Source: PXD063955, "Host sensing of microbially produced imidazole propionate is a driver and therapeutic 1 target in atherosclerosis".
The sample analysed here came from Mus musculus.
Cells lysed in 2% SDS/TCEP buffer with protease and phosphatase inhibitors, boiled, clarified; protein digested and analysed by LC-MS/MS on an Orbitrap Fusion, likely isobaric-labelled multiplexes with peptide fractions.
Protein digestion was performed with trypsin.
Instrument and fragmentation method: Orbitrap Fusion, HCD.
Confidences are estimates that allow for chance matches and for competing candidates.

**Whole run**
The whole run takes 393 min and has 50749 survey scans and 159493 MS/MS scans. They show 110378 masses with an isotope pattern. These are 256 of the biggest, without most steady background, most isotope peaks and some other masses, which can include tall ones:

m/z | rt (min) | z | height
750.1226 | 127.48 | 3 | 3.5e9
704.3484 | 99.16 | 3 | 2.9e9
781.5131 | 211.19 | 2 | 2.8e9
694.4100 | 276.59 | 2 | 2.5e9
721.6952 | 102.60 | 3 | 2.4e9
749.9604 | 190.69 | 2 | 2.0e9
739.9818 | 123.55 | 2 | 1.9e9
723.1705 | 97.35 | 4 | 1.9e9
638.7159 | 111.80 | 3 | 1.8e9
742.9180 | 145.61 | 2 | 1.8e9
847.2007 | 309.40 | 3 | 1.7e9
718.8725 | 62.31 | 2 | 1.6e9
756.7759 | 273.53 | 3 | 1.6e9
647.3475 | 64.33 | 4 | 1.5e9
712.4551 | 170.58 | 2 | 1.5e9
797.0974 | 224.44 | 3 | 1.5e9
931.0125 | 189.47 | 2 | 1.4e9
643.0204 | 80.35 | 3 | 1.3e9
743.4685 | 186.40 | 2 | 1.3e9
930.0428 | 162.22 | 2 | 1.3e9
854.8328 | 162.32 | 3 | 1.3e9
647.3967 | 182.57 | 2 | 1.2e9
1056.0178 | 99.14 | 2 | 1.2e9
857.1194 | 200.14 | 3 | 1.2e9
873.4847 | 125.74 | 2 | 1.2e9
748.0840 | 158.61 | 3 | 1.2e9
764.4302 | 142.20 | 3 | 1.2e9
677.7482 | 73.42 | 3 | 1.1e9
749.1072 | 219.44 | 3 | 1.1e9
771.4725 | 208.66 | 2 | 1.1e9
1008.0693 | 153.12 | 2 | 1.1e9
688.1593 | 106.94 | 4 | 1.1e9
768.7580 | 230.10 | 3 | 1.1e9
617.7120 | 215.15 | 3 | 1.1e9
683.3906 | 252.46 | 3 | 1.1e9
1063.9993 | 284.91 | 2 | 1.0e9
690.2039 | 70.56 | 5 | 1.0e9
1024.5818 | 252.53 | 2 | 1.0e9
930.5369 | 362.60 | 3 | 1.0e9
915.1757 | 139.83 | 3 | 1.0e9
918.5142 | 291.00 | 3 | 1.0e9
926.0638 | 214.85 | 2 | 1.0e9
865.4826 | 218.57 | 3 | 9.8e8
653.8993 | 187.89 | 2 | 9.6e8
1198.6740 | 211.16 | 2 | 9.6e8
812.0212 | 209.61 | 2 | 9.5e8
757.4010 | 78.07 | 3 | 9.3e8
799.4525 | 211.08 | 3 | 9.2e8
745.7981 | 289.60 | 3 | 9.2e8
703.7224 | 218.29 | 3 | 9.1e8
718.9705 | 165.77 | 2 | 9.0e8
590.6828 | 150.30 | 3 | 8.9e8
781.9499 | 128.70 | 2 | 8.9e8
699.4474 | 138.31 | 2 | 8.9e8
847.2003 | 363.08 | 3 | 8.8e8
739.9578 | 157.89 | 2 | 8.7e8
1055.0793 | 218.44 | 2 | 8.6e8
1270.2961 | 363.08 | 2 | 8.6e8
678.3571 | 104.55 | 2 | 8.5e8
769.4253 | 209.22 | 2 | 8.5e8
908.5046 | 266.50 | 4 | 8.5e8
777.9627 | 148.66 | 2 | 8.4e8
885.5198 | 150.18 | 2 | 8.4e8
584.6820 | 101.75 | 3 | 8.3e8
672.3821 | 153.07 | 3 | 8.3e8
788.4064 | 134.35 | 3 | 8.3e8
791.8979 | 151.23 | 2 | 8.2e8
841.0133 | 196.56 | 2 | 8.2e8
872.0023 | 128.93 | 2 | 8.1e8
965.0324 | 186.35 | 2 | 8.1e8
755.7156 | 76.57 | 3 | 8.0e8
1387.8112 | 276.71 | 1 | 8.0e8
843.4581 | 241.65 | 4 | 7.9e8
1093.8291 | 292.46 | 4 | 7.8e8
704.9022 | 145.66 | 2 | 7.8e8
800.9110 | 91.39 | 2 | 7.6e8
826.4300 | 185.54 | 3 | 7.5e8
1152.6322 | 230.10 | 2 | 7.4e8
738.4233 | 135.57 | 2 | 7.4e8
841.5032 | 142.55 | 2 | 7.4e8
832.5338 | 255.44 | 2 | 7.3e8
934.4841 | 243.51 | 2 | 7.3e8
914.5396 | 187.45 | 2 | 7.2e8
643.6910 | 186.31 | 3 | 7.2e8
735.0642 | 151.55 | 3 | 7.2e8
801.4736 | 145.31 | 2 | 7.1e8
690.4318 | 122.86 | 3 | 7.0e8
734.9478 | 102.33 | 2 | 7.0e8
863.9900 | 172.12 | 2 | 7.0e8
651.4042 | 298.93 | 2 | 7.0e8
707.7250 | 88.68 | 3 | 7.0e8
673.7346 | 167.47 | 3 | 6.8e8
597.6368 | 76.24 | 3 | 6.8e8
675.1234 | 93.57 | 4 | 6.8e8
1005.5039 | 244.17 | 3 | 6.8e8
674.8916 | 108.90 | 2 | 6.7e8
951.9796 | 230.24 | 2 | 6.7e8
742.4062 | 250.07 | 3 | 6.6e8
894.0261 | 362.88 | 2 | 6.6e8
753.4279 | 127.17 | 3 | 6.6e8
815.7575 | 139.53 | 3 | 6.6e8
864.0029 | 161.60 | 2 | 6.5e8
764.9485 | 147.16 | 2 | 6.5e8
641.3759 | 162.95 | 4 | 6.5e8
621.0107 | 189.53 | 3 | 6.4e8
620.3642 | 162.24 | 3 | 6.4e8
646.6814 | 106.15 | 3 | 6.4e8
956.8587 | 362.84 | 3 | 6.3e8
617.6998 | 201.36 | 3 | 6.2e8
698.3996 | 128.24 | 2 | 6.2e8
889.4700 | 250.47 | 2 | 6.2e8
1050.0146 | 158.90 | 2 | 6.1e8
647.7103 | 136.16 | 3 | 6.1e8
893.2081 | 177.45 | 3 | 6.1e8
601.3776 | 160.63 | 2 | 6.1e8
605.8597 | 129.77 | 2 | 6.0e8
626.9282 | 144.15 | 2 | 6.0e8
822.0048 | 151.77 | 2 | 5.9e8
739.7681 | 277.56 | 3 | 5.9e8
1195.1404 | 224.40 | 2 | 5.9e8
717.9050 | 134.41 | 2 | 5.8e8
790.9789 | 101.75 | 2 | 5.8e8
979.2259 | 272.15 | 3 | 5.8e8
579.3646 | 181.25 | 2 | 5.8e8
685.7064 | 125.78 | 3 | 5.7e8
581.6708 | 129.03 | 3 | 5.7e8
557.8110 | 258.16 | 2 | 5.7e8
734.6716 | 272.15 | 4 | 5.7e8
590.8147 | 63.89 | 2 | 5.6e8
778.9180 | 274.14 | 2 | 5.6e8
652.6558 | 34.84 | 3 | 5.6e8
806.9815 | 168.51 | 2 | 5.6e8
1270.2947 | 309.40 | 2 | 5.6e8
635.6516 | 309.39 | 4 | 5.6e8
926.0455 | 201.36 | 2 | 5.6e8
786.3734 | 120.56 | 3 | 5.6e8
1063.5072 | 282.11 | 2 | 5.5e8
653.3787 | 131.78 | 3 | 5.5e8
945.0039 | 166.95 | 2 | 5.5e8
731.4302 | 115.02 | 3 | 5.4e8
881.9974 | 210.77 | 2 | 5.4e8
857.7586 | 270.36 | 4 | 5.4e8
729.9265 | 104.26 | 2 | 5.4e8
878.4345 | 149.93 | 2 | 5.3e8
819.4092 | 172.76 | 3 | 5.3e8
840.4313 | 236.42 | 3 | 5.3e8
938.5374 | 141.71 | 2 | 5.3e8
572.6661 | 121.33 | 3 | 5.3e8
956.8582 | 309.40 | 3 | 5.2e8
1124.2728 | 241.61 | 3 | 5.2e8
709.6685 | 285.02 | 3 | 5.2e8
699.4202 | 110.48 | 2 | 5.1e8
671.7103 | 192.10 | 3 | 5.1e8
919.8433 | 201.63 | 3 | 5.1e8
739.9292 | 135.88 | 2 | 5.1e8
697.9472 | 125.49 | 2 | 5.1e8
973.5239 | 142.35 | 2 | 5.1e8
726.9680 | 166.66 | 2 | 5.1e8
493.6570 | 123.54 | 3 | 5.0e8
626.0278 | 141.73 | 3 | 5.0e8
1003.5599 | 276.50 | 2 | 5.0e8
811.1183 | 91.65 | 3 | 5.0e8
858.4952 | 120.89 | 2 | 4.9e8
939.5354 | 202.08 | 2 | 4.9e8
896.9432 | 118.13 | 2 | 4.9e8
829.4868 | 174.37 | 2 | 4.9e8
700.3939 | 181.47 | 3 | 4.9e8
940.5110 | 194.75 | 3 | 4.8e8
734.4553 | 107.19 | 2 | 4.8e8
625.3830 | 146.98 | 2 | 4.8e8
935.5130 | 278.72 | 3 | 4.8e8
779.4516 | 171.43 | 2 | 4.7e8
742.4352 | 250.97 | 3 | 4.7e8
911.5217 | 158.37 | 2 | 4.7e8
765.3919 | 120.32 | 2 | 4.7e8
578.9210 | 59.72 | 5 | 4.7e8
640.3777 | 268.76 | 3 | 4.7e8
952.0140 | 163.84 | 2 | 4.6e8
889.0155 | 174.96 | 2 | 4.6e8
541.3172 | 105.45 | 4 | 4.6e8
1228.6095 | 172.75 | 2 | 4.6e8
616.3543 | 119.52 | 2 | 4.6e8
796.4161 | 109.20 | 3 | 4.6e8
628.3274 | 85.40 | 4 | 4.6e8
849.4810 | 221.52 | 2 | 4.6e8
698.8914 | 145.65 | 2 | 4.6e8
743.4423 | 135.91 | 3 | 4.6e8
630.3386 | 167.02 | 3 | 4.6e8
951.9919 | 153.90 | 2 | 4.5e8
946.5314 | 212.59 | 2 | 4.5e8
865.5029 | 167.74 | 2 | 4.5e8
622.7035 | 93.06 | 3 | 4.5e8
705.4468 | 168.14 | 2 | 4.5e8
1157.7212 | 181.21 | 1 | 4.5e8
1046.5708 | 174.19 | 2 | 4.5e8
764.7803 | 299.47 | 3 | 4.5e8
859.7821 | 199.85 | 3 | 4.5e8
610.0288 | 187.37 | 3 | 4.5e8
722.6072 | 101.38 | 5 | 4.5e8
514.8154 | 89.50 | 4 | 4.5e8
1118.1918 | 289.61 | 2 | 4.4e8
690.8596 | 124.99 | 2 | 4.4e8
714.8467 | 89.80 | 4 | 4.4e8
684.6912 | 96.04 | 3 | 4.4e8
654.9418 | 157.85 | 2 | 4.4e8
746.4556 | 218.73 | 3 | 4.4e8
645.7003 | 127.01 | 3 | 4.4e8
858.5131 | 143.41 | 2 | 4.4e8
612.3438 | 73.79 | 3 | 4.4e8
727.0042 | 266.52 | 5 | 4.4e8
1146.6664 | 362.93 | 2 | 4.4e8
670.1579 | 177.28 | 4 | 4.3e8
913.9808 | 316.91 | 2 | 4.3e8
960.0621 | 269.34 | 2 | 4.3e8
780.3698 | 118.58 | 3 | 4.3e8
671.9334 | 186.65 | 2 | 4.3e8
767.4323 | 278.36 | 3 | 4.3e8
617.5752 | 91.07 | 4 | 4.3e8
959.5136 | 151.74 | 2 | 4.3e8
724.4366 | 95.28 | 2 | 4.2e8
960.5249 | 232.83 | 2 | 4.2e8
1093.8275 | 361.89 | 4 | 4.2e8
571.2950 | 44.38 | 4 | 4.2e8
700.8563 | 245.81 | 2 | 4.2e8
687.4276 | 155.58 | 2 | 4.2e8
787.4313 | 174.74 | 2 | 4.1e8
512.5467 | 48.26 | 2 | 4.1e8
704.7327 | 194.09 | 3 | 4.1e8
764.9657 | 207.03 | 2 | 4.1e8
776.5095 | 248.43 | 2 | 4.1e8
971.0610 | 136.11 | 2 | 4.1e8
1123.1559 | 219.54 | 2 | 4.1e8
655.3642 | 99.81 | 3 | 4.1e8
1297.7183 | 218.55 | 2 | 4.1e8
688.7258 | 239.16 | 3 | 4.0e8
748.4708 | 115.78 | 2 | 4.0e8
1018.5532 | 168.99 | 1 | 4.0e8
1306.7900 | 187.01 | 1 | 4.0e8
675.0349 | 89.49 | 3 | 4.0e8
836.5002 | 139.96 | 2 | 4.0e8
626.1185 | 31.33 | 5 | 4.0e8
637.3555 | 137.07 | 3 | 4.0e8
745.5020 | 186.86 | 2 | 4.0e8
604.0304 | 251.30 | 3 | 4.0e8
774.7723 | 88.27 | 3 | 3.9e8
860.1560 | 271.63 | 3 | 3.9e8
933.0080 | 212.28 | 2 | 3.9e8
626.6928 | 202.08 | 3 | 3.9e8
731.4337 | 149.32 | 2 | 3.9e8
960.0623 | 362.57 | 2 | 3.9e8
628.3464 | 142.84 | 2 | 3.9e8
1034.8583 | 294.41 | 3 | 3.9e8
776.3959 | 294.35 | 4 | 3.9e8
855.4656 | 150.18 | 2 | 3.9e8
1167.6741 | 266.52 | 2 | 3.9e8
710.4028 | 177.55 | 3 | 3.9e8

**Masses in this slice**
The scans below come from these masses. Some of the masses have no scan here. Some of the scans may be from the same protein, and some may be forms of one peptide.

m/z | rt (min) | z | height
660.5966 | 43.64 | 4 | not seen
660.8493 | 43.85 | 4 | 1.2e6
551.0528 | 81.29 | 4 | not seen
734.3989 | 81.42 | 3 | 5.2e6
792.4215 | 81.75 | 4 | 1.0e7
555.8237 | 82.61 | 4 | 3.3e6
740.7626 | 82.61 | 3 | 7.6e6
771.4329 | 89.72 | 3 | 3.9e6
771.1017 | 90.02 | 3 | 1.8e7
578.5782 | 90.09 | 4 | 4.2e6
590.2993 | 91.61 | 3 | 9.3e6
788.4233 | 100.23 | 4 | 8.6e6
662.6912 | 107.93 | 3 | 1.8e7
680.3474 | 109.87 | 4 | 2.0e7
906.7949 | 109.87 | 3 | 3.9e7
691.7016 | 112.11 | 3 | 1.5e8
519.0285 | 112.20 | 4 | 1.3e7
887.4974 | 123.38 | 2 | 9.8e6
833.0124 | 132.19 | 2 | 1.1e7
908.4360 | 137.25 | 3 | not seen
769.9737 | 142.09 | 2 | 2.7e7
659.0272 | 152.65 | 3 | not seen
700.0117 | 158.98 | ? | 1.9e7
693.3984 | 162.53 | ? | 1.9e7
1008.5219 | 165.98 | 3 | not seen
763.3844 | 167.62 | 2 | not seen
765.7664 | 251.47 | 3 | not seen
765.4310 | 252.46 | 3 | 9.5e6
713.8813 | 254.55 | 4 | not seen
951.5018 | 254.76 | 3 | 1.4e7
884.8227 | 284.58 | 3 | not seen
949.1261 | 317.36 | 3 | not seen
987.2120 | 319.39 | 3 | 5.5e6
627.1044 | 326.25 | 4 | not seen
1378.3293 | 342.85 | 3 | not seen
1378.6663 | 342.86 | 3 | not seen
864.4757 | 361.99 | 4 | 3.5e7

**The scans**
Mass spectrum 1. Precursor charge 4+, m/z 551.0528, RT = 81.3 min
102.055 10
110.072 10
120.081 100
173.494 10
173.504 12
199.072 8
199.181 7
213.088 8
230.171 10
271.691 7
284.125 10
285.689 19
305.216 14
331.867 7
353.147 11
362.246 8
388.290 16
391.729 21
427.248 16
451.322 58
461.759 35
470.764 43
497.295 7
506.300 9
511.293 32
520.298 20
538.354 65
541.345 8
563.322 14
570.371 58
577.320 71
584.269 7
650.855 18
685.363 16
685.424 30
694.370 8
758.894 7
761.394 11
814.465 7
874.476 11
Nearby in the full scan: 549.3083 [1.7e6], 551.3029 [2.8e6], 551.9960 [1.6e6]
Peak assignments:
m/z 451.322: y1
m/z 538.354: y2
m/z 685.424: y3
m/z 814.465: y4
m/z 570.371: b2
m/z 285.689: b2(2+)
m/z 391.729: b4(2+)
m/z 427.248: b5(2+)
m/z 470.764: b6(2+)
m/z 520.298: b7(2+)
m/z 577.320: b8(2+)
m/z 650.855: b9(2+)
m/z 694.370: b10(2+)
m/z 758.894: b11(2+)
m/z 461.759: b6-H2O(2+)
m/z 511.293: b7-H2O(2+)
m/z 685.363: b10-H2O(2+)
m/z 213.088: int PD
m/z 284.125: int PDA
m/z 584.269: int PDASVN
m/z 102.055: E immonium
m/z 110.072: H immonium
m/z 120.081: F immonium
m/z 305.216: tag ion
What it could be: {"K[TMTpro]HPDASVNFSEFSK[TMTpro]": "65%", "[TMTpro]-KHPDASVNFSEFSK[TMTpro]": "30%"}
Same sequence; the site is what is uncertain.

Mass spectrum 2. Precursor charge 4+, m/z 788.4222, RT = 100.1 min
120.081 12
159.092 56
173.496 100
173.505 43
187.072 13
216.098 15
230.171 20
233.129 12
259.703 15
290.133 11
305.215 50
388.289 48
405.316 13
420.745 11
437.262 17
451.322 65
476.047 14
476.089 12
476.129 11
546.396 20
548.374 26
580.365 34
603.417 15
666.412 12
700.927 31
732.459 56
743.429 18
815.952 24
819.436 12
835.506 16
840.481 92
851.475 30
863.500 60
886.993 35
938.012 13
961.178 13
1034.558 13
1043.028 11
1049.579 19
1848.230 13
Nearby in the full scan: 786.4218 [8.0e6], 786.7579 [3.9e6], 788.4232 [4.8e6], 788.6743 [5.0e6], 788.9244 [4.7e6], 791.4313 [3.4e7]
Peak assignments:
m/z 451.322: y1
m/z 580.365: y2
m/z 743.429: y3
m/z 840.481: y4
m/z 420.745: y4(2+)
m/z 700.927: y6(2+)
m/z 815.952: y8(2+)
m/z 851.475: y9(2+)
m/z 886.993: y10(2+)
m/z 546.396: b2
m/z 603.417: b3
m/z 732.459: b4
m/z 863.500: b5
m/z 1049.579: b6
m/z 405.316: a1
m/z 835.506: a5
m/z 187.072: int GE
m/z 216.098: int NT
m/z 159.092: W immonium
m/z 305.215: tag ion
What it could be: {"K[TMTpro]LGEMWNNTAADDK[TMTpro]QPYEK[TMTpro]": "99%"}

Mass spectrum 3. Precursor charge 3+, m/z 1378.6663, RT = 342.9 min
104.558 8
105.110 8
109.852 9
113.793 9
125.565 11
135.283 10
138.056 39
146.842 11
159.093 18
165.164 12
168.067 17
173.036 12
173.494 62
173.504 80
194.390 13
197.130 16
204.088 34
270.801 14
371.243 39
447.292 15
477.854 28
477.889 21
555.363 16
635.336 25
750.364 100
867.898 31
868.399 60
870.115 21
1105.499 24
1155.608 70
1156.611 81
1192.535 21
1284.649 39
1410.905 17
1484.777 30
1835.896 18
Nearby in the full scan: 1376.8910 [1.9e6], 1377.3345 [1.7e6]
Peak assignments:
m/z 371.243: y3
m/z 555.363: y5
m/z 1155.608: y11
m/z 1284.649: y12
m/z 1484.777: y14
m/z 635.336: b4
m/z 750.364: b5
m/z 1105.499: b8
m/z 1192.535: b9
m/z 159.093: W immonium
m/z 1156.611: y11 M+1
What it could be: {"[TMTpro]-GGSEDPEESWENLVSDEDLAALSLEPTSAEDLAPVR with an M+2 precursor": "90%"}

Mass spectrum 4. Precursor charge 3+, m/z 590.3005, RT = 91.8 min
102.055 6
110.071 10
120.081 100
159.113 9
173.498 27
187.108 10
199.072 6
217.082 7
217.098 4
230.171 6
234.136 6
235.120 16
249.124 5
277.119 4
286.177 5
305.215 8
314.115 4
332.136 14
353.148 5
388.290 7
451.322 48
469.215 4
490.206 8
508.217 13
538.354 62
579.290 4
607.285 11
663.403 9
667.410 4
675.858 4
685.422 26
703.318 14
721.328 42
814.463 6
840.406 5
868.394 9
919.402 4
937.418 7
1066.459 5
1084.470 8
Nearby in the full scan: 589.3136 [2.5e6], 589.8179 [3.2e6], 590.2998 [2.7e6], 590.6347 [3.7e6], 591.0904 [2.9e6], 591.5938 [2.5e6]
Peak assignments:
m/z 451.322: y1
m/z 538.354: y2
m/z 685.422: y3
m/z 814.463: y4
m/z 235.120: b2
m/z 508.217: b5
m/z 607.285: b6
m/z 721.328: b7
m/z 868.394: b8
m/z 1084.470: b10
m/z 667.410: y3-H2O
m/z 332.136: b3-H2O
m/z 490.206: b5-H2O
m/z 703.318: b7-H2O
m/z 937.418: b9-H2O
m/z 469.215: b9-H2O(2+)
m/z 1066.459: b10-H2O
m/z 579.290: a6
m/z 840.406: a8
m/z 159.113: int SV-CO
m/z 187.108: int SV
m/z 199.072: int SE-H2O
m/z 217.082: int SE
m/z 249.124: int EF-CO
m/z 277.119: int EF
m/z 102.055: E immonium
m/z 110.071: H immonium
m/z 120.081: F immonium
m/z 305.215: tag ion
What it could be: {"HPDASVNFSEFSK[TMTpro]": "99%"}

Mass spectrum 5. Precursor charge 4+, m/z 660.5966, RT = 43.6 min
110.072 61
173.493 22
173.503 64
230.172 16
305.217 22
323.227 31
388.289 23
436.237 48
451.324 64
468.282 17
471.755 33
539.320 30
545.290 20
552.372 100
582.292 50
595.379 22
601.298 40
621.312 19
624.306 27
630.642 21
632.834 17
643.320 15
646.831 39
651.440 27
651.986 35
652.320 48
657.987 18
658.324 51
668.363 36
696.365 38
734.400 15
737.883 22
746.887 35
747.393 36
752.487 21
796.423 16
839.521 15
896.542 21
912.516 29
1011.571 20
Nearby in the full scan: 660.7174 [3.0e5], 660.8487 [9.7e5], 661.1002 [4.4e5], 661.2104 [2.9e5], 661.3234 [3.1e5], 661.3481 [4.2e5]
Peak assignments:
m/z 451.324: y1
m/z 595.379: y3
m/z 468.282: b1
m/z 539.320: b2
m/z 668.363: b3
m/z 796.423: b4
m/z 305.217: tag ion
What it could be: {"[TMTpro]-YAEQQDEEEK[TMTpro]GEGSK[TMTpro]": "85%", "something else": "15%"}

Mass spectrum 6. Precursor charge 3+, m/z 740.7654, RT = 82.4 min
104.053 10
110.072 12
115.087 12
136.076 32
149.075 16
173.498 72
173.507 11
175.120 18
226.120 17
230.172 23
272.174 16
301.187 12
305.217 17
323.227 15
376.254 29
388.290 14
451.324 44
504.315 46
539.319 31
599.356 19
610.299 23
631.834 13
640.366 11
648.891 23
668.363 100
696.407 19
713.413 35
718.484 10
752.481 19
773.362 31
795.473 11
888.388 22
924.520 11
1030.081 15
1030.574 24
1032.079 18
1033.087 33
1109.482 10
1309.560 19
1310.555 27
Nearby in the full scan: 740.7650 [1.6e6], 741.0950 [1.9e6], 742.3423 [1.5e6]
Peak assignments:
m/z 451.324: y1
m/z 696.407: y3
m/z 795.473: y4
m/z 924.520: y5
m/z 599.356: b5(2+)
m/z 648.891: b6(2+)
m/z 713.413: b7(2+)
m/z 104.053: M immonium
m/z 305.217: tag ion
What it could be: {"[TMTpro]-K[TMTpro]EETTVEVNMK[TMTpro]": "98%"}

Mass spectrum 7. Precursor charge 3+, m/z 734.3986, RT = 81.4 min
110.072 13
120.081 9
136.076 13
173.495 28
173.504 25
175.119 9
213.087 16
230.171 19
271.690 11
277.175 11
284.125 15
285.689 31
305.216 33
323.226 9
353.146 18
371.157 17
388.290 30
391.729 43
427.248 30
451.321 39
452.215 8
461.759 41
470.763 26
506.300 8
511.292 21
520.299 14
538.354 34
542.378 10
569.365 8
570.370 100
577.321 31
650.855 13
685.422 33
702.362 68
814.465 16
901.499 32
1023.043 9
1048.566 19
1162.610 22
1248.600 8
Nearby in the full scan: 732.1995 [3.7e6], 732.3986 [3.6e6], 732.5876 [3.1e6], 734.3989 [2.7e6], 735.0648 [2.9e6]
Against scan 4, this peptide measures about 432.29 Da heavier. The peaks in common include that scan's y1, y2, y3 and y4.
Peak assignments:
m/z 451.321: y1
m/z 538.354: y2
m/z 685.422: y3
m/z 814.465: y4
m/z 901.499: y5
m/z 1048.566: y6
m/z 1162.610: y7
m/z 570.370: b2
m/z 285.689: b2(2+)
m/z 391.729: b4(2+)
m/z 427.248: b5(2+)
m/z 470.763: b6(2+)
m/z 520.299: b7(2+)
m/z 577.321: b8(2+)
m/z 650.855: b9(2+)
m/z 277.175: b2-NH3(2+)
m/z 461.759: b6-H2O(2+)
m/z 511.292: b7-H2O(2+)
m/z 542.378: a2
m/z 213.087: int PD
m/z 284.125: int PDA
m/z 371.157: int PDAS
m/z 110.072: H immonium
m/z 120.081: F immonium
m/z 305.216: tag ion
What it could be: {"[TMTpro]-KHPDASVNFSEFSK[TMTpro]": "55%", "K[TMTpro]HPDASVNFSEFSK[TMTpro]": "45%"}
Same sequence; the site is what is uncertain.

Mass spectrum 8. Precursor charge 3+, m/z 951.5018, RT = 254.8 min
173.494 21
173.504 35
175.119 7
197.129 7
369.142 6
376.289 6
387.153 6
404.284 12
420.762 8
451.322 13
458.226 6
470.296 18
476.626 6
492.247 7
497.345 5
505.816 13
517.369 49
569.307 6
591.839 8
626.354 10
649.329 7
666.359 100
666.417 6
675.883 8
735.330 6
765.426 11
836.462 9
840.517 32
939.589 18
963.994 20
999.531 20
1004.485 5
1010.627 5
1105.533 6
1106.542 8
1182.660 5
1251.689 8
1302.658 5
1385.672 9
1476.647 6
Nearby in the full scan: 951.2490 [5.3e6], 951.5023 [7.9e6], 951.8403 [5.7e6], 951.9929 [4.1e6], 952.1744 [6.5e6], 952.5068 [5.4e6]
Peak assignments:
m/z 175.119: y1
m/z 569.307: y5
m/z 666.359: y6
m/z 765.426: y7
m/z 836.462: y8
m/z 999.531: y9
m/z 1385.672: y13
m/z 404.284: b1
m/z 517.369: b2
m/z 840.517: b5
m/z 939.589: b6
m/z 1010.627: b7
m/z 1182.660: b9
m/z 649.329: y6-NH3
m/z 1251.689: b10-H2O
m/z 376.289: a1
m/z 197.129: int VP
m/z 387.153: int VDDG
m/z 492.247: int PPPAE
What it could be: {"[TMTpro]-VLPPEVADGSVVDDGVYAVPPPAER": "99%"}

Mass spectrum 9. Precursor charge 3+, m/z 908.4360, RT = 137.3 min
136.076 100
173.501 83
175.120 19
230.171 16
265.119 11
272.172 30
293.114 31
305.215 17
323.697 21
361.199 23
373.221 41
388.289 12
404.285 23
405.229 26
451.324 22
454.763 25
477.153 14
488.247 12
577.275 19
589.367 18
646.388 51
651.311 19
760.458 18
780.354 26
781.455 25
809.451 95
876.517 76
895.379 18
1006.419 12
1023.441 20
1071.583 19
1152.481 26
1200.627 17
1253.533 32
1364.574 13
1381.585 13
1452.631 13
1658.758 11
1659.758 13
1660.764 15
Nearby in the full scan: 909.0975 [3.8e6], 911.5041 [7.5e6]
Peak assignments:
m/z 175.120: y1
m/z 272.172: y2
m/z 373.221: y3
m/z 488.247: y4
m/z 651.311: y5
m/z 780.354: y6
m/z 895.379: y7
m/z 1023.441: y8
m/z 1152.481: y9
m/z 1253.533: y10
m/z 1381.585: y11
m/z 1452.631: y12
m/z 404.285: b1
m/z 589.367: b3
m/z 646.388: b4
m/z 809.451: b5
m/z 1071.583: b7
m/z 1200.627: b8
m/z 1006.419: y8-NH3
m/z 1364.574: y11-NH3
m/z 781.455: a5
m/z 265.119: int YE-CO
m/z 293.114: int YE
m/z 136.076: Y immonium
m/z 305.215: tag ion
What it could be: {"[TMTpro]-VGQGYVYEAAQTEQDEYDTPR": "90%"}

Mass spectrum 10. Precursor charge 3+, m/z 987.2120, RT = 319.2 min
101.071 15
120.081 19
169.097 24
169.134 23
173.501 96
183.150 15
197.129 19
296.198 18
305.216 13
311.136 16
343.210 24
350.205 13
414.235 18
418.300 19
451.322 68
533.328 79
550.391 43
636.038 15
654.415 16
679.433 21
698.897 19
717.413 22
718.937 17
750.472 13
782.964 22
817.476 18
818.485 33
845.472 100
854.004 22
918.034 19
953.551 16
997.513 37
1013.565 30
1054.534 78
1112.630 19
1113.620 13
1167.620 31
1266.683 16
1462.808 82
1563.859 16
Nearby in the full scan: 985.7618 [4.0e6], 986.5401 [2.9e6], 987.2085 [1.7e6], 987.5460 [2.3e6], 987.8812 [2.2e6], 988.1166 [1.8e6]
Peak assignments:
m/z 343.210: y3
m/z 997.513: y8
m/z 1054.534: y9
m/z 1167.620: y10
m/z 1266.683: y11
m/z 1462.808: y13
m/z 1563.859: y14
m/z 418.300: b1
m/z 533.328: b2
m/z 717.413: b4
m/z 845.472: b5
m/z 1013.565: b7
m/z 1112.630: b8
m/z 817.476: a5
m/z 169.097: int PA
m/z 169.134: int PV-CO
m/z 197.129: int PV
m/z 296.198: int PVV
m/z 101.071: Q immonium
m/z 305.216: tag ion
What it could be: {"[TMTpro]-LDPSQPAVGNLTPVVLGPEELWPAR": "99%"}

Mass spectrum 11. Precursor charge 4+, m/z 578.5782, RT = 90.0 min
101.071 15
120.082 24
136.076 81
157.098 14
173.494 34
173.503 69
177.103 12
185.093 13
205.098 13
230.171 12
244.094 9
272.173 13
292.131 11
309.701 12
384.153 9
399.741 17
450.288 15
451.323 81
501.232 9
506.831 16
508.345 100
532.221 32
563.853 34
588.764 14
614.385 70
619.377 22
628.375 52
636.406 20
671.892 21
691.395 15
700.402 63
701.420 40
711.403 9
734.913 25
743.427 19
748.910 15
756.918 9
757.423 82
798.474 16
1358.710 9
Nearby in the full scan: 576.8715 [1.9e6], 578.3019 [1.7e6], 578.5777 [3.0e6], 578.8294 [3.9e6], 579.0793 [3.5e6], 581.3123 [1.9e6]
Peak assignments:
m/z 451.323: y1
m/z 614.385: y2
m/z 701.420: y3
m/z 798.474: y4
m/z 399.741: y4(2+)
m/z 450.288: b5(2+)
m/z 506.831: b6(2+)
m/z 563.853: b7(2+)
m/z 628.375: b8(2+)
m/z 671.892: b9(2+)
m/z 700.402: b10(2+)
m/z 757.423: b11(2+)
m/z 691.395: b10-H2O(2+)
m/z 748.910: b11-NH3(2+)
m/z 157.098: int PS-CO
m/z 185.093: int PS
m/z 244.094: int NE
m/z 136.076: Y immonium
What it could be: {"[TMTpro]-VRPEIINESGNPSYK[TMTpro]": "99%"}

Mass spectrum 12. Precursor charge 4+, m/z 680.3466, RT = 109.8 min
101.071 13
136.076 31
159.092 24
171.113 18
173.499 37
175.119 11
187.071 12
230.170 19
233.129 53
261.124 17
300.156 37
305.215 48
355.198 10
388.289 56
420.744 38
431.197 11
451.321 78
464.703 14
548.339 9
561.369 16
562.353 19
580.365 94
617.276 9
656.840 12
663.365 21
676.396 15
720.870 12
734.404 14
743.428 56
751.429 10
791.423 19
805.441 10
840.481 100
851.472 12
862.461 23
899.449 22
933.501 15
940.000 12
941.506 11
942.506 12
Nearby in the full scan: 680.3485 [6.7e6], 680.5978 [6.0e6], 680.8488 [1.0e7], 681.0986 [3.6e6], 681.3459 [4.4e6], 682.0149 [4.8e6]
Against scan 2, this peptide measures about 432.30 Da lighter. Shared peaks include scan 2's y1, y2, y3, y4, y4(2+) and y9(2+). Shifted by that mass: scan 2's b3 to 171.113 (b2 here), b4 to 300.156 (b3 here), b5 to 431.197 (b4 here), b6 to 617.276 (b5 here).
Peak assignments:
m/z 451.321: y1
m/z 580.365: y2
m/z 743.428: y3
m/z 840.481: y4
m/z 420.744: y4(2+)
m/z 851.472: y9(2+)
m/z 663.365: y12(3+)
m/z 171.113: b2
m/z 300.156: b3
m/z 431.197: b4
m/z 617.276: b5
m/z 562.353: y2-H2O
m/z 187.071: int GE
m/z 233.129: int PY-CO
m/z 261.124: int PY
m/z 548.339: int DK[TMTpro]
m/z 561.369: int K[TMTpro]Q
m/z 676.396: int DK[TMTpro]Q
m/z 734.404: int ADDK[TMTpro]
m/z 791.423: int DDK[TMTpro]Q
m/z 101.071: Q immonium
m/z 136.076: Y immonium
m/z 159.092: W immonium
m/z 305.215: tag ion
What it could be: {"LGEMWNNTAADDK[TMTpro]QPYEK[TMTpro]": "99%"}

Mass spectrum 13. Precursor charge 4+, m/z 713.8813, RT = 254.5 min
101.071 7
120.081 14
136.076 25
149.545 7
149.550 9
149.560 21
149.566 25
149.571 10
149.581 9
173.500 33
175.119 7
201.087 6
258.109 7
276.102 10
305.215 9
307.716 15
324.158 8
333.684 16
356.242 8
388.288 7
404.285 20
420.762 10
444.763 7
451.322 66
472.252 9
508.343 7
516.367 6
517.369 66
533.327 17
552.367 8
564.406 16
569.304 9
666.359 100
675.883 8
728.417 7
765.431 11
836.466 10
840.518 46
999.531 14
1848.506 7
Same neutral mass as scan 8, at another charge and at about the same time. Recurring here: scan 8's b2, b5, y1, y5, y6, y7, y8 and y9.
Peak assignments:
m/z 175.119: y1
m/z 472.252: y4
m/z 569.304: y5
m/z 666.359: y6
m/z 333.684: y6(2+)
m/z 765.431: y7
m/z 836.466: y8
m/z 999.531: y9
m/z 404.285: b1
m/z 517.369: b2
m/z 840.518: b5
m/z 201.087: int AE
m/z 324.158: int PPE
m/z 136.076: Y immonium
m/z 305.215: tag ion
What it could be: {"[TMTpro]-VLPPEVADGSVVDDGVYAVPPPAER": "90%"}

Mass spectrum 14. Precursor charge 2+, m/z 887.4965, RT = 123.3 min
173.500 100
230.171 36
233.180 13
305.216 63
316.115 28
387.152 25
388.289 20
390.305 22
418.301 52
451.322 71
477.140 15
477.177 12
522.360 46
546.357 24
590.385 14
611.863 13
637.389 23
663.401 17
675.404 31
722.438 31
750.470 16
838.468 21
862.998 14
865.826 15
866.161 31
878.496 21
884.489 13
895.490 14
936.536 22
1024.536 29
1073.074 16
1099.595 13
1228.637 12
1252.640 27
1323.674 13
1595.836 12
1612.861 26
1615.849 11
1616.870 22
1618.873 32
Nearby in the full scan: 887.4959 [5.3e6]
Peak assignments:
m/z 451.322: y1
m/z 522.360: y2
m/z 637.389: y3
m/z 750.470: y4
m/z 936.536: y6
m/z 1099.595: y7
m/z 1228.637: y8
m/z 418.301: b1
m/z 546.357: b2
m/z 675.404: b3
m/z 838.468: b4
m/z 895.490: b5
m/z 1024.536: b6
m/z 1252.640: b8
m/z 1323.674: b9
m/z 390.305: a1
m/z 878.496: p-H2O(2+)
m/z 305.216: tag ion
What it could be: {"[TMTpro]-IQEYGELDAK[TMTpro]": "99%"}

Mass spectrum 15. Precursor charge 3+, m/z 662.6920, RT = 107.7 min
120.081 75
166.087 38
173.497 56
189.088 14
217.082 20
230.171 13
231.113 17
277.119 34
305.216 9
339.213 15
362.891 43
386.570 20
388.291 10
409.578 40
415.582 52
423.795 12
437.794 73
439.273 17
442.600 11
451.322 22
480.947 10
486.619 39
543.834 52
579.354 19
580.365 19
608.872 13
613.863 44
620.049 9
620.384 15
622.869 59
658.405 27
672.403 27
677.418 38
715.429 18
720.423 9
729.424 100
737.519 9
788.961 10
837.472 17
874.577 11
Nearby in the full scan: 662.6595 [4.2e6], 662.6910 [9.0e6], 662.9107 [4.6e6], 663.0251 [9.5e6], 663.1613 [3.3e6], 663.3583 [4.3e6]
Peak assignments:
m/z 166.087: y1
m/z 737.519: b1
m/z 874.577: b2
m/z 437.794: b2(2+)
m/z 543.834: b4(2+)
m/z 579.354: b5(2+)
m/z 622.869: b6(2+)
m/z 672.403: b7(2+)
m/z 729.424: b8(2+)
m/z 277.119: y2-H2O
m/z 613.863: b6-H2O(2+)
m/z 720.423: b8-H2O(2+)
m/z 837.472: b10-H2O(2+)
m/z 189.088: int SE-CO
m/z 217.082: int SE
m/z 120.081: F immonium
m/z 305.216: tag ion
What it could be: {"[TMTpro]-K[TMTpro]HPDASVNFSEF": "99%"}

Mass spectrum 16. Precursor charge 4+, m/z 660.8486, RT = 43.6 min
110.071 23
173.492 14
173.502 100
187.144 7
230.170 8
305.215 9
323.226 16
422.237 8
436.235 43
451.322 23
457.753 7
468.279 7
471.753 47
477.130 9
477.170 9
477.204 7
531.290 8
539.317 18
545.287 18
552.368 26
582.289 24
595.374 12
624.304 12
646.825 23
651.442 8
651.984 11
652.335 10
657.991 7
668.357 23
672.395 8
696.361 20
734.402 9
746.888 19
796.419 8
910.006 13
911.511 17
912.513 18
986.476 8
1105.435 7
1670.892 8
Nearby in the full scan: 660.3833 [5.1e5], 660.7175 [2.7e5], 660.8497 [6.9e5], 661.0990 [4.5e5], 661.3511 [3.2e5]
Peak assignments:
m/z 451.322: y1
m/z 595.374: y3
m/z 468.279: b1
m/z 539.317: b2
m/z 668.357: b3
m/z 796.419: b4
m/z 305.215: tag ion
What it could be: {"[TMTpro]-YAEQQDEEEK[TMTpro]GEGSK[TMTpro] with an M+1 precursor": "85%", "something else": "15%"}

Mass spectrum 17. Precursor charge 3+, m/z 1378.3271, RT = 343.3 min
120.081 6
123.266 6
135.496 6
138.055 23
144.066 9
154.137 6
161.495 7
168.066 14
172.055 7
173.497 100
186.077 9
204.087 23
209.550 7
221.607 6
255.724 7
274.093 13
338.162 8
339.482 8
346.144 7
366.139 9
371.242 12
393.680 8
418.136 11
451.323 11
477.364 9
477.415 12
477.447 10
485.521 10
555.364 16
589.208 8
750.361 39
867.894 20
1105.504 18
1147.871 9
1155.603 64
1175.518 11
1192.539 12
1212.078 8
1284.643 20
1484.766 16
Peak assignments:
m/z 371.242: y3
m/z 555.364: y5
m/z 1155.603: y11
m/z 1284.643: y12
m/z 1484.766: y14
m/z 750.361: b5
m/z 1105.504: b8
m/z 1192.539: b9
What it could be: {"[TMTpro]-GGSEDPEESWENLVSDEDLAALSLEPTSAEDLAPVR with an M+1 precursor": "60%", "something else": "40%"}

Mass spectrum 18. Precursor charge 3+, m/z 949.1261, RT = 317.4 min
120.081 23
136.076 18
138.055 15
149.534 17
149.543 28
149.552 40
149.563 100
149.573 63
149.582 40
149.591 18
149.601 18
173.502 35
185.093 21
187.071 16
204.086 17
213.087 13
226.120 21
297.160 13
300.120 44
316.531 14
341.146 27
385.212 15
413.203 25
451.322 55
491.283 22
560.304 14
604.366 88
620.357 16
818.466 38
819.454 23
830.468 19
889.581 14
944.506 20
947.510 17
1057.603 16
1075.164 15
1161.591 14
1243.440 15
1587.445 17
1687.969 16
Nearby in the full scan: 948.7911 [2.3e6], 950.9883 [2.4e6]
Peak assignments: none made
What it could be: no reliable match

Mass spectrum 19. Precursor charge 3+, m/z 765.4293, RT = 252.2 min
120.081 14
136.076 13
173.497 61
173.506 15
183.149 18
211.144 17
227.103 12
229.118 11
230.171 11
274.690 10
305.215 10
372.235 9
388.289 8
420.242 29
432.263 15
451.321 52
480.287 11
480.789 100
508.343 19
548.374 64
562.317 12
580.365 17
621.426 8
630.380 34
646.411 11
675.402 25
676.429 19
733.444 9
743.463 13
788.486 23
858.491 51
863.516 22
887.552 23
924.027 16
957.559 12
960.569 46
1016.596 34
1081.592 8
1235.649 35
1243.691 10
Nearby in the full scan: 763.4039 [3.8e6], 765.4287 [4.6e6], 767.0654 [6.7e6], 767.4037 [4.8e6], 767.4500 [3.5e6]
Peak assignments:
m/z 451.321: y1
m/z 580.365: y2
m/z 863.516: y5
m/z 432.263: y5(2+)
m/z 960.569: y6
m/z 480.789: y6(2+)
m/z 420.242: b1
m/z 630.380: b3
m/z 743.463: b4
m/z 858.491: b5
m/z 957.559: b6
m/z 1235.649: b8
m/z 183.149: int PL-CO
m/z 211.144: int PL
m/z 229.118: int LD
m/z 136.076: Y immonium
m/z 305.215: tag ion
What it could be: {"[TMTpro]-DPLLDVYDVPPSVEK[TMTpro]": "99%"}

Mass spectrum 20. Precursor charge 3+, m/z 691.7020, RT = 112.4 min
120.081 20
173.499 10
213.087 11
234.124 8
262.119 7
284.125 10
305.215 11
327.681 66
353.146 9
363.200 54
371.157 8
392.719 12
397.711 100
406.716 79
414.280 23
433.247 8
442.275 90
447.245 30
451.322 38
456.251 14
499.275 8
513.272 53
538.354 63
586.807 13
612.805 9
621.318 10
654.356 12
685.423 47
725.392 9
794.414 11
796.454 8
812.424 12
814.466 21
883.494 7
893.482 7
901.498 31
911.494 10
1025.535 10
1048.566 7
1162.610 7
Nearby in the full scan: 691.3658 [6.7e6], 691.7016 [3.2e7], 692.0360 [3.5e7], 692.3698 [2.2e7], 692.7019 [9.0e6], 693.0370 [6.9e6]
Relative to scan 4, the neutral mass is about 304.20 Da heavier. Recurring here: that scan's y1, y2, y3 and y4. Moved by the same mass: scan 4's b5 to 812.424, b6 to 911.494, b7 to 1025.535.
Peak assignments:
m/z 451.322: y1
m/z 538.354: y2
m/z 685.423: y3
m/z 814.466: y4
m/z 901.498: y5
m/z 1048.566: y6
m/z 1162.610: y7
m/z 442.275: b1
m/z 654.356: b3
m/z 327.681: b3(2+)
m/z 725.392: b4
m/z 363.200: b4(2+)
m/z 812.424: b5
m/z 406.716: b5(2+)
m/z 911.494: b6
m/z 456.251: b6(2+)
m/z 1025.535: b7
m/z 513.272: b7(2+)
m/z 586.807: b8(2+)
m/z 796.454: y4-H2O
m/z 883.494: y5-H2O
m/z 794.414: b5-H2O
m/z 397.711: b5-H2O(2+)
m/z 893.482: b6-H2O
m/z 447.245: b6-H2O(2+)
m/z 621.318: b9-H2O(2+)
m/z 414.280: a1
m/z 213.087: int PD
m/z 234.124: int NF-CO
m/z 262.119: int NF
m/z 284.125: int PDA
m/z 371.157: int PDAS
m/z 120.081: F immonium
m/z 305.215: tag ion
What it could be: {"[TMTpro]-HPDASVNFSEFSK[TMTpro]": "99%"}

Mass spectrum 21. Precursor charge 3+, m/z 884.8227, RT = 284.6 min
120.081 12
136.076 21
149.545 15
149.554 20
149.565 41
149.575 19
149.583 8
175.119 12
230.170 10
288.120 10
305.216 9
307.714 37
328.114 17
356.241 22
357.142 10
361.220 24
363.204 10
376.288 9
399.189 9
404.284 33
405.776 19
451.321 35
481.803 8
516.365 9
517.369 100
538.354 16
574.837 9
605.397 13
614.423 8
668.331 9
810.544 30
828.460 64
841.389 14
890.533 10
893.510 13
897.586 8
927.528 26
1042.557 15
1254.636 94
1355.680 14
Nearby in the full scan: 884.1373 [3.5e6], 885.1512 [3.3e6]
Peak assignments:
m/z 175.119: y1
m/z 361.220: y3
m/z 828.460: y8
m/z 927.528: y9
m/z 1042.557: y10
m/z 1254.636: y12
m/z 1355.680: y13
m/z 404.284: b1
m/z 517.369: b2
m/z 614.423: b3
m/z 810.544: b5
m/z 376.288: a1
m/z 288.120: int TEG
m/z 328.114: int PDD
m/z 305.216: tag ion
What it could be: {"[TMTpro]-VLPPVSTEGLTPDDVPALADSVR": "99%"}

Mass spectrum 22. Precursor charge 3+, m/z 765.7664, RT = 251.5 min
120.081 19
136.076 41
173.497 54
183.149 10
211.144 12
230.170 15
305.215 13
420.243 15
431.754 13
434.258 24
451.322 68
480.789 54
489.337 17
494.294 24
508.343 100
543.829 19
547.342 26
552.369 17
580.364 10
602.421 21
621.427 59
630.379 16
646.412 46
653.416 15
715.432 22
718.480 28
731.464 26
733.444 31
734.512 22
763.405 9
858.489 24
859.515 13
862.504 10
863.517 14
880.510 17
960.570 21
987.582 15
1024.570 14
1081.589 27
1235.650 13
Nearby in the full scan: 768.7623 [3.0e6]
Peak assignments:
m/z 451.322: y1
m/z 580.364: y2
m/z 863.517: y5
m/z 960.570: y6
m/z 480.789: y6(2+)
m/z 420.243: b1
m/z 630.379: b3
m/z 858.489: b5
m/z 1235.650: b8
m/z 136.076: Y immonium
m/z 305.215: tag ion
What it could be: {"[TMTpro]-DPLLDVYDVPPSVEK[TMTpro] with an M+1 precursor": "99%"}

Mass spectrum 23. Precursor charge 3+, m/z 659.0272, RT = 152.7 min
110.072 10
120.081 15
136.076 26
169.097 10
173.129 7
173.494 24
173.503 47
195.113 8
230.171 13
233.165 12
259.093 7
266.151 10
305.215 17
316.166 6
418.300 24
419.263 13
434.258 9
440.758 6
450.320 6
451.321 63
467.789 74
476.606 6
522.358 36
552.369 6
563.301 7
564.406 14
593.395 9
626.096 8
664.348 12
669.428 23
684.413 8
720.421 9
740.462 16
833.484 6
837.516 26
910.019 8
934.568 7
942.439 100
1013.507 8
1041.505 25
Peak assignments:
m/z 451.321: y1
m/z 522.358: y2
m/z 669.428: y3
m/z 740.462: y4
m/z 837.516: y5
m/z 419.263: y5(2+)
m/z 934.568: y6
m/z 467.789: y6(2+)
m/z 434.258: b1
m/z 563.301: b2
m/z 664.348: b3
m/z 942.439: b5
m/z 1041.505: b6
m/z 1013.507: a6
m/z 169.097: int PA
m/z 195.113: int PP
m/z 266.151: int PPA
m/z 316.166: int PAF
m/z 120.081: F immonium
m/z 136.076: Y immonium
m/z 305.215: tag ion
What it could be: {"[TMTpro]-EETYDVPPAFAK[TMTpro]": "99%"}

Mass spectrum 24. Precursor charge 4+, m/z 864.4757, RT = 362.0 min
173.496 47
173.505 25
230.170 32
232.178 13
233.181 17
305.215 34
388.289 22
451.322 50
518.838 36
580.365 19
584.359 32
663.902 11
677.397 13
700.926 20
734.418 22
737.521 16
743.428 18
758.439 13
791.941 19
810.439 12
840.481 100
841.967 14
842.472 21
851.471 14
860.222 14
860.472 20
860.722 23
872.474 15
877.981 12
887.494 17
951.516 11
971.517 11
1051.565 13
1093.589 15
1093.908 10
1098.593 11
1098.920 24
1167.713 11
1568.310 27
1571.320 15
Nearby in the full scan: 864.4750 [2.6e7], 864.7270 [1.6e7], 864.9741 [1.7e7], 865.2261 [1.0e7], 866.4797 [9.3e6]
Compared with scan 2, the neutral mass is about 304.21 Da heavier. Shared peaks include that scan's y1, y2, y3, y4, y6(2+) and y9(2+). Moved by the same mass: that scan's b5 to 1167.713.
Peak assignments:
m/z 451.322: y1
m/z 580.365: y2
m/z 743.428: y3
m/z 840.481: y4
m/z 700.926: y6(2+)
m/z 758.439: y7(2+)
m/z 851.471: y9(2+)
m/z 1051.565: y13(2+)
m/z 737.521: b1
m/z 518.838: b4(2+)
m/z 1167.713: b5
m/z 584.359: b5(2+)
m/z 677.397: b6(2+)
m/z 734.418: b7(2+)
m/z 841.967: b9(2+)
m/z 872.474: b15(3+)
m/z 951.516: y5-NH3
m/z 842.472: y9-H2O(2+)
m/z 877.981: y10-H2O(2+)
m/z 860.222: p-NH3(4+)
m/z 305.215: tag ion
m/z 860.472: p-NH3(4+) M+1
m/z 860.722: p-NH3(4+) M+2
What it could be: {"[TMTpro]-K[TMTpro]LGEMWNNTAADDK[TMTpro]QPYEK[TMTpro]": "99%"}

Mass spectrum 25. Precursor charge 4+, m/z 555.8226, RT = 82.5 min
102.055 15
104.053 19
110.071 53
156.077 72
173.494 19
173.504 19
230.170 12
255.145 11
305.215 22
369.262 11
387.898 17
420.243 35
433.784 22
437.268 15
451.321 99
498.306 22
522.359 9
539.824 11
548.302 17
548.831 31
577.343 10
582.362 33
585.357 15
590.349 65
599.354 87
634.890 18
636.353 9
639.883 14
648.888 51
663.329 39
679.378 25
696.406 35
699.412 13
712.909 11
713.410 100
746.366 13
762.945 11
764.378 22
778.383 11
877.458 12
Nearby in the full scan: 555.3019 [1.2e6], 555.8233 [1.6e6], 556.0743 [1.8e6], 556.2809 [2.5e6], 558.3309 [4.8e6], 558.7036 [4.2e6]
Same neutral mass as scan 6, in a different charge state and at about the same time. Shared peaks include that scan's b5(2+), b6(2+), b7(2+), y1 and y3.
Peak assignments:
m/z 451.321: y1
m/z 582.362: y2
m/z 696.406: y3
m/z 369.262: b1(2+)
m/z 433.784: b2(2+)
m/z 498.306: b3(2+)
m/z 548.831: b4(2+)
m/z 599.354: b5(2+)
m/z 648.888: b6(2+)
m/z 713.410: b7(2+)
m/z 762.945: b8(2+)
m/z 679.378: y3-NH3
m/z 539.824: b4-H2O(2+)
m/z 590.349: b5-H2O(2+)
m/z 639.883: b6-H2O(2+)
m/z 102.055: E immonium
m/z 104.053: M immonium
m/z 305.215: tag ion
What it could be: {"[TMTpro]-K[TMTpro]EETTVEVNMK[TMTpro]": "99%"}

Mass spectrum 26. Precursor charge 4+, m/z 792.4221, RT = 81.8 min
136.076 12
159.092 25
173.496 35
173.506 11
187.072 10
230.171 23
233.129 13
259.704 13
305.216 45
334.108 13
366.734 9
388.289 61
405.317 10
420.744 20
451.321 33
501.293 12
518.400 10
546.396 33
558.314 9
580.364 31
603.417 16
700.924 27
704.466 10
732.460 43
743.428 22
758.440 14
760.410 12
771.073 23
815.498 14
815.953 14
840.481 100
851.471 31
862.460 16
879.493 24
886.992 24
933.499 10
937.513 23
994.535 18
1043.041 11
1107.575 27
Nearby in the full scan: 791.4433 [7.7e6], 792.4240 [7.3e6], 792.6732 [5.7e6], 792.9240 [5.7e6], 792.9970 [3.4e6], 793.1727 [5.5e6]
Against scan 2, this peptide measures about 16.00 Da heavier. Recurring here: that scan's y2, y3, y4, y4(2+), y6(2+), y8(2+), y9(2+) and y10(2+). Moved by the same mass: that scan's b5 to 879.493.
Peak assignments:
m/z 451.321: y1
m/z 580.364: y2
m/z 743.428: y3
m/z 840.481: y4
m/z 420.744: y4(2+)
m/z 700.924: y6(2+)
m/z 758.440: y7(2+)
m/z 815.953: y8(2+)
m/z 851.471: y9(2+)
m/z 886.992: y10(2+)
m/z 937.513: y11(2+)
m/z 994.535: y12(2+)
m/z 546.396: b2
m/z 603.417: b3
m/z 732.460: b4
m/z 366.734: b4(2+)
m/z 879.493: b5
m/z 1043.041: y13-NH3(2+)
m/z 815.498: b5-CH4SO
m/z 405.317: a1
m/z 518.400: a2
m/z 704.466: a4
m/z 187.072: int GE
m/z 334.108: int GEM[Oxidation]
m/z 136.076: Y immonium
m/z 159.092: W immonium
m/z 305.216: tag ion
What it could be: {"K[TMTpro]LGEM[Oxidation]WNNTAADDK[TMTpro]QPYEK[TMTpro]": "99%"}

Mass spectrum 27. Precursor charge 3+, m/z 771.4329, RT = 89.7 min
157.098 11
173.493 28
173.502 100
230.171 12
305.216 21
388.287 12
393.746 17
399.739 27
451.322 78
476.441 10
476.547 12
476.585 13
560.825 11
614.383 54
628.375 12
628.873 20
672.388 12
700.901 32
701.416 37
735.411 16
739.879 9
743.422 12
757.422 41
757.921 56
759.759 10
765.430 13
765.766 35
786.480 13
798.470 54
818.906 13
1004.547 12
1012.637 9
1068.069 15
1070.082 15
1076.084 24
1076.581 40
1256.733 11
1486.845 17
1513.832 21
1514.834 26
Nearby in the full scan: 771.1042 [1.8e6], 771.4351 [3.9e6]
Compared with scan 11, the neutral mass is about 0.99 Da heavier. Shared peaks include that scan's y1, y2, y3, y4 and y4(2+). Shifted by that mass, divided by the ion's charge: scan 11's b8(2+) to 628.873, b9(2+) to 672.388, b10(2+) to 700.901, b11(2+) to 757.921.
Peak assignments:
m/z 451.322: y1
m/z 614.383: y2
m/z 701.416: y3
m/z 798.470: y4
m/z 399.739: y4(2+)
m/z 786.480: b4
m/z 393.746: b4(2+)
m/z 1012.637: b6
m/z 1256.733: b8
m/z 628.873: b8(2+)
m/z 672.388: b9(2+)
m/z 700.901: b10(2+)
m/z 1514.834: b11
m/z 757.921: b11(2+)
m/z 765.430: p-H2O(3+)
m/z 765.766: p-NH3(3+)
m/z 305.216: tag ion
What it could be: {"[TMTpro]-VRPEIIN[Deamidated]ESGNPSYK[TMTpro]": "60%", "[TMTpro]-VRPEIINESGNPSYK[TMTpro] with an M+1 precursor": "30%"}
Deamidation and a 13C precursor both add about 1 Da.

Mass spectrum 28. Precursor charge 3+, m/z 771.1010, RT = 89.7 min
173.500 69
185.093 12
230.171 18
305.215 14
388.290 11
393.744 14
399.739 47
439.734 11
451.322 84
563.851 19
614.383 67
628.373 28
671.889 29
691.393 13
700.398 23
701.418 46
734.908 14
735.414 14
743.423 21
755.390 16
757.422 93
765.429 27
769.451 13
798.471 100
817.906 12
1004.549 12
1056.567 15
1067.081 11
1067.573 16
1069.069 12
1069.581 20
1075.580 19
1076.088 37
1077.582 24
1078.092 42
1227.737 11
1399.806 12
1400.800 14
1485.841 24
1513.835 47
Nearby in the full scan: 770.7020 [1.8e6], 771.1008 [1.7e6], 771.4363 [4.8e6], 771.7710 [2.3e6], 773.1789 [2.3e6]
The same neutral mass as scan 11, in a different charge state and at about the same time. Shared peaks include scan 11's b9(2+), b10(2+), b11(2+), y1, y2, y3, y4 and y4(2+).
Peak assignments:
m/z 451.322: y1
m/z 614.383: y2
m/z 701.418: y3
m/z 798.471: y4
m/z 399.739: y4(2+)
m/z 1056.567: y7
m/z 393.744: b4(2+)
m/z 563.851: b7(2+)
m/z 628.373: b8(2+)
m/z 671.889: b9(2+)
m/z 700.398: b10(2+)
m/z 1513.835: b11
m/z 757.422: b11(2+)
m/z 769.451: b4-NH3
m/z 691.393: b10-H2O(2+)
m/z 1485.841: a11
m/z 765.429: p-NH3(3+)
m/z 185.093: int PS
m/z 305.215: tag ion
What it could be: {"[TMTpro]-VRPEIINESGNPSYK[TMTpro]": "99%"}

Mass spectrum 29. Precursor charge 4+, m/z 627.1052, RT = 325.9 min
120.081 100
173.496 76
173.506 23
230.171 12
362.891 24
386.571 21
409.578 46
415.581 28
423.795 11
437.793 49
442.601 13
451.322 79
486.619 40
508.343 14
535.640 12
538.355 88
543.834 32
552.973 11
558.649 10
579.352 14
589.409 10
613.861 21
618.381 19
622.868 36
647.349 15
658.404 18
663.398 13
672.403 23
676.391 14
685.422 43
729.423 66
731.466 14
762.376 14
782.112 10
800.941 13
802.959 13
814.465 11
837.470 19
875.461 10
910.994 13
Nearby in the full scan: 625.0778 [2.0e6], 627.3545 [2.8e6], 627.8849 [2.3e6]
Against scan 20, this peptide measures about 432.31 Da heavier. Shared peaks include that scan's y1, y2, y3 and y4. Shifted by that mass, divided by the ion's charge: that scan's b3(2+) to 543.834 (b4(2+) here), b4(2+) to 579.352 (b5(2+) here), b5(2+) to 622.868 (b6(2+) here), b6(2+) to 672.403 (b7(2+) here), b7(2+) to 729.423 (b8(2+) here).
Peak assignments:
m/z 451.322: y1
m/z 538.355: y2
m/z 685.422: y3
m/z 814.465: y4
m/z 437.793: b2(2+)
m/z 543.834: b4(2+)
m/z 362.891: b4(3+)
m/z 579.352: b5(2+)
m/z 386.571: b5(3+)
m/z 622.868: b6(2+)
m/z 415.581: b6(3+)
m/z 672.403: b7(2+)
m/z 729.423: b8(2+)
m/z 486.619: b8(3+)
m/z 802.959: b9(2+)
m/z 535.640: b9(3+)
m/z 910.994: b11(2+)
m/z 613.861: b6-H2O(2+)
m/z 663.398: b7-H2O(2+)
m/z 837.470: b10-H2O(2+)
m/z 120.081: F immonium
What it could be: {"[TMTpro]-K[TMTpro]HPDASVNFSEFSK[TMTpro]": "99%"}

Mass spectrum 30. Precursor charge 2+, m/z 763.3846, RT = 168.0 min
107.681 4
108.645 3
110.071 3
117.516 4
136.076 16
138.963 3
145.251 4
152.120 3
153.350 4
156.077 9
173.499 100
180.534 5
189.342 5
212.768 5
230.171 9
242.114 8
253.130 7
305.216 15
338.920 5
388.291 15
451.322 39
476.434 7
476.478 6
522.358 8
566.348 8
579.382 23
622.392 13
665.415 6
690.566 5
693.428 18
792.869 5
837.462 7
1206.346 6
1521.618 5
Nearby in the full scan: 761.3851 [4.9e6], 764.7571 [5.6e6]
Peak assignments: none made
What it could be: unknown

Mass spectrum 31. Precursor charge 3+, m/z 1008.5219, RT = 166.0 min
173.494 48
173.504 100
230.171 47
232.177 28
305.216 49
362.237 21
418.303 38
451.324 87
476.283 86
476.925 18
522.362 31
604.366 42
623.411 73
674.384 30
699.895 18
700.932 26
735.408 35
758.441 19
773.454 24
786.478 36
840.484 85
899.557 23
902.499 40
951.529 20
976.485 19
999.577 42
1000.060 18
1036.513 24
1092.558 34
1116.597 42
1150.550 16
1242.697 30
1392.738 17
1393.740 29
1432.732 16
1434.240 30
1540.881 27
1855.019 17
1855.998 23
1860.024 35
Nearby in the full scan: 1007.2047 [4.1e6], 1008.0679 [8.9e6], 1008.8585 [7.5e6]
Compared with scan 2, the neutral mass is about 127.12 Da lighter. Shared peaks include scan 2's y1, y4 and y6(2+).
Peak assignments:
m/z 451.324: y1
m/z 840.484: y4
m/z 700.932: y6(2+)
m/z 758.441: y7(2+)
m/z 418.303: b1
m/z 604.366: b3
m/z 735.408: b4
m/z 1036.513: b6
m/z 1150.550: b7
m/z 1092.558: b14(2+)
m/z 951.529: y5-NH3
m/z 1855.998: y11-H2O
m/z 773.454: int DK[TMTpro]QP
m/z 305.216: tag ion
What it could be: {"[TMTpro]-LGEMWN[Deamidated]NTAADDK[TMTpro]QPYEK[TMTpro]": "95%"}

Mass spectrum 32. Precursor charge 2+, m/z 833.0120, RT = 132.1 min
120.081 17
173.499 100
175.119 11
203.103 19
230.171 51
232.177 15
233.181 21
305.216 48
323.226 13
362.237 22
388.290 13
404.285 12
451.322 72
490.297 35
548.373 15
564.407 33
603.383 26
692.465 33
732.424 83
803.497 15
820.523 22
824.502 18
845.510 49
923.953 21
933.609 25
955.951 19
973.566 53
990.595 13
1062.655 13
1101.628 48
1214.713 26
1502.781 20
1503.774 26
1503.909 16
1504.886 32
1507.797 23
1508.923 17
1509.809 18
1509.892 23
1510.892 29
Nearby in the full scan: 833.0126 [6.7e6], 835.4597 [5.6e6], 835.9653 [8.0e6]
Peak assignments:
m/z 451.322: y1
m/z 564.407: y2
m/z 692.465: y3
m/z 820.523: y4
m/z 933.609: y5
m/z 1062.655: y6
m/z 362.237: b1
m/z 490.297: b2
m/z 603.383: b3
m/z 732.424: b4
m/z 845.510: b5
m/z 973.566: b6
m/z 1101.628: b7
m/z 1214.713: b8
m/z 803.497: y4-NH3
m/z 824.502: p-NH3(2+)
m/z 305.216: tag ion
What it could be: {"[TMTpro]-GQLELQQLK[TMTpro]": "99%"}

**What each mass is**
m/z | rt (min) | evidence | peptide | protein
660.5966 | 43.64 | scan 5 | [TMTpro]-YAEQQDEEEK[TMTpro]GEGSK[TMTpro] | Dhx29
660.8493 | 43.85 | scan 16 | [TMTpro]-YAEQQDEEEK[TMTpro]GEGSK[TMTpro] with an M+1 precursor | Dhx29
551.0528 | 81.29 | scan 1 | K[TMTpro]HPDASVNFSEFSK[TMTpro] (site uncertain) | Hmgb1
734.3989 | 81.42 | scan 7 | [TMTpro]-KHPDASVNFSEFSK[TMTpro] (site uncertain) | Hmgb1
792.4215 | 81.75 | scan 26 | K[TMTpro]LGEM[Oxidation]WNNTAADDK[TMTpro]QPYEK[TMTpro] | Hmgb1
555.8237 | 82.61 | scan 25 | [TMTpro]-K[TMTpro]EETTVEVNMK[TMTpro] | Dhx29
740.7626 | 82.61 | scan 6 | [TMTpro]-K[TMTpro]EETTVEVNMK[TMTpro] | Dhx29
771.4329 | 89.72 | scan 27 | [TMTpro]-VRPEIIN[Deamidated]ESGNPSYK[TMTpro] (uncertain) | Txndc12
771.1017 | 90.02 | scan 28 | [TMTpro]-VRPEIINESGNPSYK[TMTpro] | Txndc12
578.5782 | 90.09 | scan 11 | [TMTpro]-VRPEIINESGNPSYK[TMTpro] | Txndc12
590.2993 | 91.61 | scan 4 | HPDASVNFSEFSK[TMTpro] | Hmgb1
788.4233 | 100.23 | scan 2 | K[TMTpro]LGEMWNNTAADDK[TMTpro]QPYEK[TMTpro] | Hmgb1
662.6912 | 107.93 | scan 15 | [TMTpro]-K[TMTpro]HPDASVNFSEF | Hmgb1
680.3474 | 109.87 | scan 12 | LGEMWNNTAADDK[TMTpro]QPYEK[TMTpro] | Hmgb1
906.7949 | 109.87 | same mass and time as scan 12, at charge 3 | LGEMWNNTAADDK[TMTpro]QPYEK[TMTpro] | Hmgb1
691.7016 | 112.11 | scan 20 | [TMTpro]-HPDASVNFSEFSK[TMTpro] | Hmgb1
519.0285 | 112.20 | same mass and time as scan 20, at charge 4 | [TMTpro]-HPDASVNFSEFSK[TMTpro] | Hmgb1
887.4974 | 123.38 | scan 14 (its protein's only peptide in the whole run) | [TMTpro]-IQEYGELDAK[TMTpro] | Sdad1 (rests on one peptide)
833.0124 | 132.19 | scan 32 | [TMTpro]-GQLELQQLK[TMTpro] | Bcar1
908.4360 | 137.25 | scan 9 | [TMTpro]-VGQGYVYEAAQTEQDEYDTPR | Bcar1
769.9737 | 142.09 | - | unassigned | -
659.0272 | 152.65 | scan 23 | [TMTpro]-EETYDVPPAFAK[TMTpro] | Bcar1
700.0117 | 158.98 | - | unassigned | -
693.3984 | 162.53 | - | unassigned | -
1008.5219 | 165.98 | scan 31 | [TMTpro]-LGEMWN[Deamidated]NTAADDK[TMTpro]QPYEK[TMTpro] | Hmgb1
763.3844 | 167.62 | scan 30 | unassigned | -
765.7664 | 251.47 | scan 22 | [TMTpro]-DPLLDVYDVPPSVEK[TMTpro] with an M+1 precursor | Bcar1
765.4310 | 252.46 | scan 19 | [TMTpro]-DPLLDVYDVPPSVEK[TMTpro] | Bcar1
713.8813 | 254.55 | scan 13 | [TMTpro]-VLPPEVADGSVVDDGVYAVPPPAER | Bcar1
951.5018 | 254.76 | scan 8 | [TMTpro]-VLPPEVADGSVVDDGVYAVPPPAER | Bcar1
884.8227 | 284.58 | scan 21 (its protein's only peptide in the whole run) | [TMTpro]-VLPPVSTEGLTPDDVPALADSVR | Agpat1 (rests on one peptide)
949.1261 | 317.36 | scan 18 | unassigned | -
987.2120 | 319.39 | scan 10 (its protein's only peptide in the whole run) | [TMTpro]-LDPSQPAVGNLTPVVLGPEELWPAR | Casp9 (rests on one peptide)
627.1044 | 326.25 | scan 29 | [TMTpro]-K[TMTpro]HPDASVNFSEFSK[TMTpro] | Hmgb1
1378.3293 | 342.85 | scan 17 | [TMTpro]-GGSEDPEESWENLVSDEDLAALSLEPTSAEDLAPVR with an M+1 precursor (uncertain) | Dhx29, if the peptide is right
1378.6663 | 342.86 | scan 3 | [TMTpro]-GGSEDPEESWENLVSDEDLAALSLEPTSAEDLAPVR with an M+2 precursor | Dhx29
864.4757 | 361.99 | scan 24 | [TMTpro]-K[TMTpro]LGEMWNNTAADDK[TMTpro]QPYEK[TMTpro] | Hmgb1

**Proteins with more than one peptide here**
- Scans 1, 2, 4, 7, 12, 15, 20, 24, 26, 29 and 31: 5 peptides of High mobility group protein B1 (Hmgb1, P63158). These scans cover residues 30-43 and 128-146 of its 215 residues.
- Scans 3, 5, 6, 16 and 25: 3 peptides of ATP-dependent RNA helicase DHX29 (Dhx29, Q6PGC1). These scans cover residues 218-228, 234-248 and 514-549 of its 1365 residues. Scan 17 may belong here too.
- Scans 8, 9, 13, 19, 22, 23 and 32: 5 peptides of Breast cancer anti-estrogen resistance protein 1 (Bcar1, Q61140). These scans cover residues 222-242, 285-299, 328-339, 398-422 and 698-706 of its 874 residues.